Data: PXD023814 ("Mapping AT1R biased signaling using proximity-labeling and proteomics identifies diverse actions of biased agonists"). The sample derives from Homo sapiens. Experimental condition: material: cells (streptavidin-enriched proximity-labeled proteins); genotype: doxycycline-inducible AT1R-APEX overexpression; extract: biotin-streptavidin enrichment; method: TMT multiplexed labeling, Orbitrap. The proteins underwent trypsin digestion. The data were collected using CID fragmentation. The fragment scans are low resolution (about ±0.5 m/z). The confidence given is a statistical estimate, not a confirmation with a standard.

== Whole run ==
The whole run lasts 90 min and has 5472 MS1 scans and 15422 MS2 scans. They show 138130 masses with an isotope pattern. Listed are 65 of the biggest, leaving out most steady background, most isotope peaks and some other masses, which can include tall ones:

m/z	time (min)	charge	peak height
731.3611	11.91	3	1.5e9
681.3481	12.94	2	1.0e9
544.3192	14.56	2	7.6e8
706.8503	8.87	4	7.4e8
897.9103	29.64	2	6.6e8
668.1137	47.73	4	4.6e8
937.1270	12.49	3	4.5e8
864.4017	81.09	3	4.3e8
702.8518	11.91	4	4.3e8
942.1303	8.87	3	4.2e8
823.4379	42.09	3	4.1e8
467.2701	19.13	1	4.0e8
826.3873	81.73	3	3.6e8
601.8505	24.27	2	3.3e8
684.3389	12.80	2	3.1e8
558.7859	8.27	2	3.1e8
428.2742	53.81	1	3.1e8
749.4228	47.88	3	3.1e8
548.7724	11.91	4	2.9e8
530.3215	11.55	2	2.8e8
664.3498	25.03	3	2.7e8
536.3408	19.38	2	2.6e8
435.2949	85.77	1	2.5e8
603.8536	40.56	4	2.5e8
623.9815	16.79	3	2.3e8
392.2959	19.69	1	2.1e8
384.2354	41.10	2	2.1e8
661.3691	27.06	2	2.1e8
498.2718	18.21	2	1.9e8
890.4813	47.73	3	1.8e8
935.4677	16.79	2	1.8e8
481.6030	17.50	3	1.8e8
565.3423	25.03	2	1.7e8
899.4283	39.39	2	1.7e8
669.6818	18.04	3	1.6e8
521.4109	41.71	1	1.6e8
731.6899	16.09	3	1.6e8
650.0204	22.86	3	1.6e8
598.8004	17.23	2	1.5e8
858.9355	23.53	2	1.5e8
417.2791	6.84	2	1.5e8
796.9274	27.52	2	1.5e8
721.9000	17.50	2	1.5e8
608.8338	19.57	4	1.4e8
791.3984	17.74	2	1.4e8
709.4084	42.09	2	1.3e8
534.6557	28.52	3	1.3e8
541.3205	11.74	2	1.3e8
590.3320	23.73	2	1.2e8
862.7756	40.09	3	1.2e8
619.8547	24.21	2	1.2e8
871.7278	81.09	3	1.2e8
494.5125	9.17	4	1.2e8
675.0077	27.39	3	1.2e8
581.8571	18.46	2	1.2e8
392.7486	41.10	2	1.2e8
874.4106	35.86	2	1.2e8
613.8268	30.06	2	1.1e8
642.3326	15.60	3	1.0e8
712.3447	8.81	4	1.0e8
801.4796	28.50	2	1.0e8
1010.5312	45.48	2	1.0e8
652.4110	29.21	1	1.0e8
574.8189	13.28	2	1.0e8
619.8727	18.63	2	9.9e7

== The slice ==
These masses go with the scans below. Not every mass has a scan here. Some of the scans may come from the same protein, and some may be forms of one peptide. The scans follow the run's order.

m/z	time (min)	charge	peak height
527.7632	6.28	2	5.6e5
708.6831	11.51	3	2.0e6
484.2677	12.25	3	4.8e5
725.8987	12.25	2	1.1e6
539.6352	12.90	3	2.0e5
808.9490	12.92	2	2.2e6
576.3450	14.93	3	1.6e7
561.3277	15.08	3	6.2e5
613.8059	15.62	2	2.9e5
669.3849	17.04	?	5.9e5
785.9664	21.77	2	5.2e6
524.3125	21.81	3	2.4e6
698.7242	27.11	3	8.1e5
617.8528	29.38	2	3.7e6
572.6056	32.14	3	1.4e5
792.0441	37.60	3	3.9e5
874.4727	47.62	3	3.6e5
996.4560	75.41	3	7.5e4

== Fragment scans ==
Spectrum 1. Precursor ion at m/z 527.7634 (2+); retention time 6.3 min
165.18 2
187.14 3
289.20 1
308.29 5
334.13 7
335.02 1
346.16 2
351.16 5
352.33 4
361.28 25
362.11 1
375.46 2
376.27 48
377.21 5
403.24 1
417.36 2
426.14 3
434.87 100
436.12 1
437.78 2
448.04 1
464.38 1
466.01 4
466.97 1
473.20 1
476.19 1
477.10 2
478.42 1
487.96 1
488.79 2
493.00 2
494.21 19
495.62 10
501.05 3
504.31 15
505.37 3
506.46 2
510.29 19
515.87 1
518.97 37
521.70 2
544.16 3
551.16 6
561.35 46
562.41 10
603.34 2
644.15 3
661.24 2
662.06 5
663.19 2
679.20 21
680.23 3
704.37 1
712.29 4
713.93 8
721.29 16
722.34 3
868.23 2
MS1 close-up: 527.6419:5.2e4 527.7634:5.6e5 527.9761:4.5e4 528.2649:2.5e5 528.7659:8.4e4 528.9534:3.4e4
Possible sequences:
1) GEFC(+57.02)GQK(+229.16) 0.98
From: Choline transporter-like protein 2 (SLC44A2, Q8IWA5)
Annotated peaks:
b2: 187.14
b3: 334.13
y4 2+: 361.28
y1: 376.27
y1 isotope: 377.21
y5 2+: 434.87
b4: 494.21
y2: 504.31
y2 isotope: 505.37
parent-H2O 2+: 518.97
b5: 551.16
y3: 561.35
y3 isotope: 562.41
b6-H2O: 661.24
b6: 679.20
b6 isotope: 680.23
y4: 721.29
y4 isotope: 722.34

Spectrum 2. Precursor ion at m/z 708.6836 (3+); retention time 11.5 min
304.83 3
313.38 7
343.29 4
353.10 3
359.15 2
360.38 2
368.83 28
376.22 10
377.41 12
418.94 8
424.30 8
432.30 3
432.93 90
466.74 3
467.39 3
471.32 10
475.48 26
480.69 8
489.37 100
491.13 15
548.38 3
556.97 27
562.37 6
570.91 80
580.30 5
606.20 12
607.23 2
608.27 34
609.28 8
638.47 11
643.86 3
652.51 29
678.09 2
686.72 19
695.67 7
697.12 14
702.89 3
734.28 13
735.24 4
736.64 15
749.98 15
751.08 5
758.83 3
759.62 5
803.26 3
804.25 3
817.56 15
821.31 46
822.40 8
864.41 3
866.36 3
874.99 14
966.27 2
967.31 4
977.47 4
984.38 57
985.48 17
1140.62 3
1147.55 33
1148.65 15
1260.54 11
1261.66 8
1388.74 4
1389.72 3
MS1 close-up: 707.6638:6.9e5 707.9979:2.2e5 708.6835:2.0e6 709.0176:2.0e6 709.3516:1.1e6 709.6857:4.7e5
Possible sequences:
1) (+229.16)-LQHQQLYYSQDDSNR 0.99
From: Plakophilin-4 (PKP4, Q99569)
Annotated peaks:
b3 2+: 304.83
b1: 343.29
y3-NH3: 359.15
b4 2+: 368.83
y3: 376.22
b5 2+: 432.93
b2: 471.32
b6 2+: 489.37
y4: 491.13
b7 2+: 570.91
a3: 580.30
y5: 606.20
y5 isotope: 607.23
b3: 608.27
b3 isotope: 609.28
b8 2+: 652.51
y6: 734.28
y6 isotope: 735.24
y12-H2O 2+: 749.98
y12 2+: 758.83
y7-H2O: 803.26
y7-NH3: 804.25
b11 2+: 817.56
y7: 821.31
y7 isotope: 822.40
b5: 864.41
b12 2+: 874.99
y8-NH3: 967.31
b6: 977.47
y8: 984.38
y8 isotope: 985.48
b7: 1140.62
y9: 1147.55
y9 isotope: 1148.65
y10: 1260.54
y10 isotope: 1261.66

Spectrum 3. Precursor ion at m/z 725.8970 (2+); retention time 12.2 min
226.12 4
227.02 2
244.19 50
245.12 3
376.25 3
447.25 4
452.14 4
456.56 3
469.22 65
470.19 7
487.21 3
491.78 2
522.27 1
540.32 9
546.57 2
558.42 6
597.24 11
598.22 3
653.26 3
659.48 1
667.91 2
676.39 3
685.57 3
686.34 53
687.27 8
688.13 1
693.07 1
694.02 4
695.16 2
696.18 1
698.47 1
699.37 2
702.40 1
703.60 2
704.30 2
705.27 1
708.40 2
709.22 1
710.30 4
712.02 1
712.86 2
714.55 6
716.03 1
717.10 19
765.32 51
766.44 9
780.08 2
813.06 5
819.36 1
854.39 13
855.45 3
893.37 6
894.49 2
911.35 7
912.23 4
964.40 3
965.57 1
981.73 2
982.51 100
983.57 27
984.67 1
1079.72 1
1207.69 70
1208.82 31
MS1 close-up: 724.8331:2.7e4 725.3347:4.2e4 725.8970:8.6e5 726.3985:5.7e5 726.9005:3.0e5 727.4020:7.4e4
Possible sequences:
1) (+229.16)-GSIAQPAGAPQPQ 0.99
From: Neurogenic locus notch homolog protein 2 (NOTCH2, Q04721)
Annotated peaks:
y2-H2O: 226.12
y2: 244.19
y4-NH3: 452.14
y4: 469.22
b3: 487.21
b4-H2O or y5: 540.32
b4: 558.42
y6: 597.24
y6 isotope: 598.22
b5: 686.34
b5 isotope: 687.27
parent-H2O 2+: 717.10
y8: 765.32
y8 isotope: 766.44
b7: 854.39
b7 isotope: 855.45
b8: 911.35
b8 isotope: 912.23
b9: 982.51
b9 isotope: 983.57
b11: 1207.69
b11 isotope: 1208.82

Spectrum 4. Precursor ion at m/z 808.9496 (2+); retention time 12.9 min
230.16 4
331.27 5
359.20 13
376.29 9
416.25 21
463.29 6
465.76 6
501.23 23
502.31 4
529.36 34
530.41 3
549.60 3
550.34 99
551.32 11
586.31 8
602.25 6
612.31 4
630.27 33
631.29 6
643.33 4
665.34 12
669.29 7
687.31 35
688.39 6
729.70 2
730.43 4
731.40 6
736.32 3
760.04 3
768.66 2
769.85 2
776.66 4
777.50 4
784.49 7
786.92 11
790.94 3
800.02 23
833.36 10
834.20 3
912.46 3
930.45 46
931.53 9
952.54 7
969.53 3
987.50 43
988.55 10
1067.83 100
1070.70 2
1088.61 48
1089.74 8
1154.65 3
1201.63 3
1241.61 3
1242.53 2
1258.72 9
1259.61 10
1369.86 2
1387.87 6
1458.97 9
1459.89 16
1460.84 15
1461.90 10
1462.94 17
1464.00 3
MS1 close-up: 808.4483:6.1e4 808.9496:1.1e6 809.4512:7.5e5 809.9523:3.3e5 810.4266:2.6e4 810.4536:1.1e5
Possible sequences:
1) (+229.16)-EGITGPPADSSK(+229.16) 0.90
2) (+229.16)-WLGTPIEEMRR 0.05
From: Calpastatin (CAST, P20810)
Annotated peaks (first sequence):
a1: 331.27
b1: 359.20
y1: 376.29
b2: 416.25
y2: 463.29
y7 2+: 465.76
a3: 501.23
b3: 529.36
b3 isotope: 530.41
y3: 550.34
y3 isotope: 551.32
b4-H2O: 612.31
b4: 630.27
b4 isotope: 631.29
y4: 665.34
b5-H2O: 669.29
b5: 687.31
b5 isotope: 688.39
y5: 736.32
b6: 784.49
parent-H2O 2+: 800.02
y6: 833.36
y6 isotope: 834.20
y7-H2O: 912.46
y7: 930.45
y7 isotope: 931.53
b8: 952.54
y8-H2O: 969.53
y8: 987.50
y8 isotope: 988.55
y9-H2O: 1070.70
y9: 1088.61
y9 isotope: 1089.74
b10: 1154.65
y10: 1201.63
y11: 1258.72

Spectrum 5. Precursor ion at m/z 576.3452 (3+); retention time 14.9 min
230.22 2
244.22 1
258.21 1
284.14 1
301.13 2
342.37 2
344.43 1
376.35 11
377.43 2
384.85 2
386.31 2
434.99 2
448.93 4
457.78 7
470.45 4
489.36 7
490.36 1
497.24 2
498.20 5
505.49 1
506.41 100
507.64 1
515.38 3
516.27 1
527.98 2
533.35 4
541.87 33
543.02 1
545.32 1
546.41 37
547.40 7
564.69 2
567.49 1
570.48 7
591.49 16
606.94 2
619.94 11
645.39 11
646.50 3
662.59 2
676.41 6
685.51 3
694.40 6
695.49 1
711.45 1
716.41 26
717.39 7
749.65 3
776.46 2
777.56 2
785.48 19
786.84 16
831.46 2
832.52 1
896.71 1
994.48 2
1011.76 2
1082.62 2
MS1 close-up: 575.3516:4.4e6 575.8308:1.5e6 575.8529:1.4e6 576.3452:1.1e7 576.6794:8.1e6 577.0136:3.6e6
Possible sequences:
1) (+229.16)-REPVGQDAVGLK(+229.16) 0.99
From: Neurogenic locus notch homolog protein 2 (NOTCH2, Q04721)
Annotated peaks:
y1: 376.35
y1 isotope: 377.43
b6 2+: 448.93
y2: 489.36
y2 isotope: 490.36
b7 2+: 506.41
b2: 515.38
b2 isotope: 516.27
b8 2+: 541.87
y3: 546.41
y3 isotope: 547.40
parent-H2O 3+: 570.48
b9 2+: 591.49
b10 2+: 619.94
y4: 645.39
y4 isotope: 646.50
b11 2+: 676.41
b4-NH3: 694.40
b4-NH3 isotope: 695.49
y5: 716.41
y5 isotope: 717.39
y6: 831.46
y6 isotope: 832.52
b7: 1011.76
b8: 1082.62

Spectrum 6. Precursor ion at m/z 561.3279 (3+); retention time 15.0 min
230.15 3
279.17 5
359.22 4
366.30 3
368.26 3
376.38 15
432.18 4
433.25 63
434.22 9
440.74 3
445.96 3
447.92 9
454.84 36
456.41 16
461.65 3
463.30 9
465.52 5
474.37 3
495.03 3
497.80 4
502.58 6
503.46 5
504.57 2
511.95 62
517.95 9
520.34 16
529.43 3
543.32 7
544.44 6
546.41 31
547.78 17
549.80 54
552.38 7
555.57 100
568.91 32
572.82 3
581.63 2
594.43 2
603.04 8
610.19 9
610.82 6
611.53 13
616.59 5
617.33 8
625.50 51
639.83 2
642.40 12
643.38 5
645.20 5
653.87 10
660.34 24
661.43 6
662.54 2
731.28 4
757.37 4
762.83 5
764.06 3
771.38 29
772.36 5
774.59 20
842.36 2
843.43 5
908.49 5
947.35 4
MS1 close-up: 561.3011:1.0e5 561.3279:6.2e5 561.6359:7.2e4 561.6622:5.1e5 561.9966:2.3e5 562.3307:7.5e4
Possible sequences:
1) (+229.16)-EIAVEHNNLGK(+229.16) 0.99
From: Semaphorin-6D (SEMA6D, Q8NFY4)
Annotated peaks:
y1: 376.38
y2: 433.25
y2 isotope: 434.22
b6 2+: 454.84
y6 2+: 456.41
b7 2+: 511.95
b3: 543.32
y3: 546.41
parent-H2O 3+: 555.57
b8 2+: 568.91
b9 2+: 625.50
b4: 642.40
y4: 660.34
y4 isotope: 661.43
b5: 771.38
b5 isotope: 772.36
y5: 774.59
b6: 908.49

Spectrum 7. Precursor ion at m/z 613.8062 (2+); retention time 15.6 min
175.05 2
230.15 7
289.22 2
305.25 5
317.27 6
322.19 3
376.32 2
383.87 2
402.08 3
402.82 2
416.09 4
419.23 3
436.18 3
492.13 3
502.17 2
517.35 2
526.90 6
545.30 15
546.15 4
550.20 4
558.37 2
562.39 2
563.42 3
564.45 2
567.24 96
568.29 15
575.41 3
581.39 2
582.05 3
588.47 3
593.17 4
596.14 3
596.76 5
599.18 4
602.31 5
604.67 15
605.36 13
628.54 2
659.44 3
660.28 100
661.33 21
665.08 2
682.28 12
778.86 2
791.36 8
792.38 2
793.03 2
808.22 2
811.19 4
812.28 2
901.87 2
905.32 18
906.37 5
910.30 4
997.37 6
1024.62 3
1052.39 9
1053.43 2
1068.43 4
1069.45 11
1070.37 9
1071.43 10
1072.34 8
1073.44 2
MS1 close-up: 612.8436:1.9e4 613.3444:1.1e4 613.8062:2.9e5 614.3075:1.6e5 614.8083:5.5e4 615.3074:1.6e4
Possible sequences:
1) (+229.16)-SVEDMNFR 0.99
From: Formin-like protein 2 (FMNL2, Q96PY5) (or a close relative)
Annotated peaks:
y1: 175.05
a1: 289.22
b1: 317.27
y2: 322.19
y3-NH3: 419.23
y3: 436.18
b3: 545.30
b3 isotope: 546.15
y4-NH3: 550.20
y4: 567.24
y4 isotope: 568.29
parent-H2O 2+: 604.67
b4: 660.28
b4 isotope: 661.33
y5: 682.28
b5: 791.36
b5 isotope: 792.38
b6: 905.32
b6 isotope: 906.37
y7: 910.30
b7: 1052.39
b7 isotope: 1053.43

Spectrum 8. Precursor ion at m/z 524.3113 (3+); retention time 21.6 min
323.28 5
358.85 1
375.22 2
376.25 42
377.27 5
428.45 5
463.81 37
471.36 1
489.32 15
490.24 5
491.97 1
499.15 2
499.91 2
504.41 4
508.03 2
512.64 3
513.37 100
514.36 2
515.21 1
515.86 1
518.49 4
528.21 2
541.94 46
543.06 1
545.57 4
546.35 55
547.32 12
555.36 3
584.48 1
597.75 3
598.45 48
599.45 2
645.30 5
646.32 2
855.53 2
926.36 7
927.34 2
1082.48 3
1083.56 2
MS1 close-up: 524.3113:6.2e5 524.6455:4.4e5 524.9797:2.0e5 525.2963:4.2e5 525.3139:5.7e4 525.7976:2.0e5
Relative to scan 5, this peptide measures about 156.10 Da lighter. Recurring here: that scan's y1, y2, y3 and y4. Shifted by that mass, divided by the ion's charge: that scan's b8 to 926.36 (b7 here), b8 2+ to 463.81 (b7 2+ here), b9 2+ to 513.37 (b8 2+ here), b10 2+ to 541.94 (b9 2+ here), b11 2+ to 598.45 (b10 2+ here).
Possible sequences:
1) (+229.16)-EPVGQDAVGLK(+229.16) 0.99
From: Neurogenic locus notch homolog protein 2 (NOTCH2, Q04721)
Annotated peaks:
y4 2+: 323.28
y1: 376.25
y1 isotope: 377.27
b7 2+: 463.81
y2: 489.32
y2 isotope: 490.24
y8-H2O 2+: 499.91
b8-H2O 2+: 504.41
b8 2+: 513.37
parent-H2O 3+: 518.49
b9 2+: 541.94
y3: 546.35
y3 isotope: 547.32
b3: 555.36
b10 2+: 598.45
y4: 645.30
y4 isotope: 646.32
b7: 926.36
b7 isotope: 927.34
b9: 1082.48
b9 isotope: 1083.56

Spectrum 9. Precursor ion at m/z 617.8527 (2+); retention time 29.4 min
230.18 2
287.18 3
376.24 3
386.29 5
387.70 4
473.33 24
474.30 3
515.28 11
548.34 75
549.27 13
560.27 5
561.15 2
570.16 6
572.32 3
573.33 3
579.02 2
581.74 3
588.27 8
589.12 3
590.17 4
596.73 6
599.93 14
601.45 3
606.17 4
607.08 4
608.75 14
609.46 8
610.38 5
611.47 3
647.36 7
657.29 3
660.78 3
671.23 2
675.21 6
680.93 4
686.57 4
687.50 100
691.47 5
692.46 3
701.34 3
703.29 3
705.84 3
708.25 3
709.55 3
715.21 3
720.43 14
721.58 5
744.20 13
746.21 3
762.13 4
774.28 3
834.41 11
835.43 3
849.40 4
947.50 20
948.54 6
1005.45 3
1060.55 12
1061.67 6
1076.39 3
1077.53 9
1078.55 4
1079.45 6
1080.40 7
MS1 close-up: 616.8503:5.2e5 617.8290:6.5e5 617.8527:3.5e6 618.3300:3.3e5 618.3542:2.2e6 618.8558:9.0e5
Possible sequences:
1) (+229.16)-GVEGDFLIR 0.99
From: Cytoplasmic protein NCK2 (NCK2, O43639)
Annotated peaks:
b1: 287.18
b2: 386.29
b3: 515.28
y4: 548.34
y4 isotope: 549.27
b4: 572.32
parent-H2O 2+: 608.75
b5: 687.50
y6: 720.43
y6 isotope: 721.58
b6: 834.41
b6 isotope: 835.43
y7: 849.40
b7: 947.50
b8: 1060.55
b8 isotope: 1061.67

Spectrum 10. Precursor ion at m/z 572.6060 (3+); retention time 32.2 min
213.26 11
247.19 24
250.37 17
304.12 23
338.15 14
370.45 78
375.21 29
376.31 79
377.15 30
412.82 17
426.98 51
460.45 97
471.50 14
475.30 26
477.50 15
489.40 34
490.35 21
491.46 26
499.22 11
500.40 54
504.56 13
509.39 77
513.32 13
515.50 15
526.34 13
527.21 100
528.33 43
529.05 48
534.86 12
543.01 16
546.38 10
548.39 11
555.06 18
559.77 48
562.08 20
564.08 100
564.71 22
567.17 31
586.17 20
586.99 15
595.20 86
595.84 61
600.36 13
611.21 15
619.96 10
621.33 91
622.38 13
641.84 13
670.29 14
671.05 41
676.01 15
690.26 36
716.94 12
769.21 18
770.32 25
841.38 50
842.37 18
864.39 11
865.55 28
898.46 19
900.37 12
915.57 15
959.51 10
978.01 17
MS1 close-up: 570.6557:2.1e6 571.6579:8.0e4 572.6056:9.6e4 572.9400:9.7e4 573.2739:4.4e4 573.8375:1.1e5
Possible sequences:
1) (+229.16)-C(+57.02)HPDIFIEHFGD 0.95
From: DEP domain-containing protein 7 (DEPDC7, Q96QD5)
Annotated peaks:
y3: 338.15
b4 2+: 370.45
b5 2+: 426.98
b9 3+: 460.45
y4: 475.30
y8 2+: 489.40
b6-H2O 2+: 491.46
a2: 499.22
b6 2+: 500.40
b10 3+ or b2-H2O: 509.39
b2: 527.21
b2 isotope: 528.33
y10 2+: 595.20
b8 2+: 621.33
b9 2+: 690.26
y7: 864.39

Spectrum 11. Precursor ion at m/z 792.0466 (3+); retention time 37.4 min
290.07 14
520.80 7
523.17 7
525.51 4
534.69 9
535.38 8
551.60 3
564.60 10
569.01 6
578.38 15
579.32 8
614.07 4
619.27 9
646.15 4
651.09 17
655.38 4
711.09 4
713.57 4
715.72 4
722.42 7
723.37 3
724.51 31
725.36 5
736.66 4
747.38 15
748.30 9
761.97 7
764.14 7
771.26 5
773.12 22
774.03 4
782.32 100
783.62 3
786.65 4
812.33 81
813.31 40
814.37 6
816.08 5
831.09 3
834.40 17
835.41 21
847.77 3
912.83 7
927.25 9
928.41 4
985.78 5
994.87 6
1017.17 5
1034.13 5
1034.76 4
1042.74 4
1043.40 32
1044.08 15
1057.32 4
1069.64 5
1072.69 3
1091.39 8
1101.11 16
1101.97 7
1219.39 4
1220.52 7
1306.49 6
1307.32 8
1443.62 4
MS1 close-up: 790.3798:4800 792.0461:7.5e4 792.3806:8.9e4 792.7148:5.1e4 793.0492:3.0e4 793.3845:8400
Possible sequences:
1) (+229.16)-LYLQSPHSYEDPYFDDR 0.99
From: Plakophilin-4 (PKP4, Q99569)
Annotated peaks:
y2: 290.07
b7 2+: 534.69
b8 2+: 578.38
b3: 619.27
b9-H2O 2+ or b9-NH3 2+: 651.09
y11 2+: 722.42
b10 2+: 724.51
b4: 747.38
b11-H2O 2+ or b11-NH3 2+: 773.12
b11 2+: 782.32
y6: 812.33
y6 isotope: 813.31
b5: 834.40
y7: 927.25
y7 isotope: 928.41
b15 2+: 1043.40
b16-H2O 2+: 1091.39
y9: 1219.39
y10: 1306.49
y11: 1443.62

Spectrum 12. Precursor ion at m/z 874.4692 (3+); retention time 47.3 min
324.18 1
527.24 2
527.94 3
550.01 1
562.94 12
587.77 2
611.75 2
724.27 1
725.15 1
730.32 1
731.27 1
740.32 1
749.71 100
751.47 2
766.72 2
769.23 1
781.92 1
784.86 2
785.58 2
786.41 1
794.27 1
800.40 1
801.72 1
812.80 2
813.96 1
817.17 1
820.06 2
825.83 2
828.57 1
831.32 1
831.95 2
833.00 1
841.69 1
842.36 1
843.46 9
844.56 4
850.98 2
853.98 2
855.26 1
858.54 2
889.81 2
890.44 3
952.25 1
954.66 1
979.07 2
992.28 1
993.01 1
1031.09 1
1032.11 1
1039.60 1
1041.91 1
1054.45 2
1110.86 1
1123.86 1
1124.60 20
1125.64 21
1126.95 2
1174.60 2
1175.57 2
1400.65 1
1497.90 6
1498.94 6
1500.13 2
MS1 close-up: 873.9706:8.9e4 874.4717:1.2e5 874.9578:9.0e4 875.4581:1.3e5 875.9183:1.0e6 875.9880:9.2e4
Possible sequences:
1) (+229.16)-HEYALPLAPPEPEYATPIVER 0.90
From: Discoidin, CUB and LCCL domain-containing protein 1 (DCBLD1, Q8N8Z6)
Annotated peaks:
b7 2+: 527.24
b8 2+: 562.94
y10 2+: 587.77
y13 2+: 749.71
y14 2+: 784.86
b5: 843.46
b5 isotope: 844.56
y16 2+: 890.44
b8: 1124.60
y10: 1174.60
y13: 1497.90
y13 isotope: 1498.94

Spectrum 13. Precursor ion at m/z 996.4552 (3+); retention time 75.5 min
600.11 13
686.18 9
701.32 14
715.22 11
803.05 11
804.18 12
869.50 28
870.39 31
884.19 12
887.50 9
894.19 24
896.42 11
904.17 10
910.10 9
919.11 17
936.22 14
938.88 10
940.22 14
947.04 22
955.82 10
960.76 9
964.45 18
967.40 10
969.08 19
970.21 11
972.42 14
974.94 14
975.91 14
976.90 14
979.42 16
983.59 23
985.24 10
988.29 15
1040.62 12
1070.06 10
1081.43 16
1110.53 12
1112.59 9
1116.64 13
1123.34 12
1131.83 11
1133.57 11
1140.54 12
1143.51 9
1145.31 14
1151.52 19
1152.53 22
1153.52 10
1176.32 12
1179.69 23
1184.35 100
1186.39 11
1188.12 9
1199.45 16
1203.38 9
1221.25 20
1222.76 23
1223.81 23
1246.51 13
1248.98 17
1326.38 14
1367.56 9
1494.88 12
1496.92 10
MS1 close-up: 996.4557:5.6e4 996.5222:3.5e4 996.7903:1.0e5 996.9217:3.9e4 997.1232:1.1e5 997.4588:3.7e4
Possible sequences:
1) (+229.16)-C(+57.02)IGDESFALGSQNEVYC(+57.02)LDDFYR 0.90
From: Filamin-binding LIM protein 1 (FBLIM1, Q8WUP2)
Annotated peaks:
y4: 600.11
y5: 715.22
b14 2+: 869.50
b15 2+: 919.11
y15 2+: 940.22
y7: 988.29
y8: 1151.52
b9: 1222.76
b12: 1494.88

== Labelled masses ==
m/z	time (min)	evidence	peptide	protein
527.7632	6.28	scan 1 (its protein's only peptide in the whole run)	GEFC(+57.02)GQK(+229.16)	SLC44A2 (rests on one peptide)
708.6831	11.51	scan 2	(+229.16)-LQHQQLYYSQDDSNR	PKP4
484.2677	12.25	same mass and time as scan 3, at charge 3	(+229.16)-GSIAQPAGAPQPQ	NOTCH2
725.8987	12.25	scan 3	(+229.16)-GSIAQPAGAPQPQ	NOTCH2
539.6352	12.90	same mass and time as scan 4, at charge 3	(+229.16)-EGITGPPADSSK(+229.16)	CAST
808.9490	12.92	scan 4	(+229.16)-EGITGPPADSSK(+229.16)	CAST
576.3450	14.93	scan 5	(+229.16)-REPVGQDAVGLK(+229.16)	NOTCH2
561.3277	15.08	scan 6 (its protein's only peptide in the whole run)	(+229.16)-EIAVEHNNLGK(+229.16)	SEMA6D (rests on one peptide)
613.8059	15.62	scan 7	(+229.16)-SVEDMNFR	FMNL2 (or a close relative)
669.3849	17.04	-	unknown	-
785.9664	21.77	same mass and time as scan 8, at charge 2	(+229.16)-EPVGQDAVGLK(+229.16)	NOTCH2
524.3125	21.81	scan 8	(+229.16)-EPVGQDAVGLK(+229.16)	NOTCH2
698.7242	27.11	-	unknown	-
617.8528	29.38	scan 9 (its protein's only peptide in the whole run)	(+229.16)-GVEGDFLIR	NCK2 (rests on one peptide)
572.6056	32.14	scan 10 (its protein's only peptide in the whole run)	(+229.16)-C(+57.02)HPDIFIEHFGD	DEPDC7 (rests on one peptide)
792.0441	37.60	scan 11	(+229.16)-LYLQSPHSYEDPYFDDR	PKP4
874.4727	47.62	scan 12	(+229.16)-HEYALPLAPPEPEYATPIVER	DCBLD1
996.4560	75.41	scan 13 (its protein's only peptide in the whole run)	(+229.16)-C(+57.02)IGDESFALGSQNEVYC(+57.02)LDDFYR	FBLIM1 (rests on one peptide)

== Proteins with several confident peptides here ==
- Scans 2 and 11: 2 peptides of Plakophilin-4 (PKP4, Q99569). These scans cover residues 1109-1123 and 1131-1147 of its 1192 residues.
- Scans 3, 5 and 8: 3 peptides of Neurogenic locus notch homolog protein 2 (NOTCH2, Q04721). These scans cover residues 1727-1738 and 2313-2325 of its 2471 residues.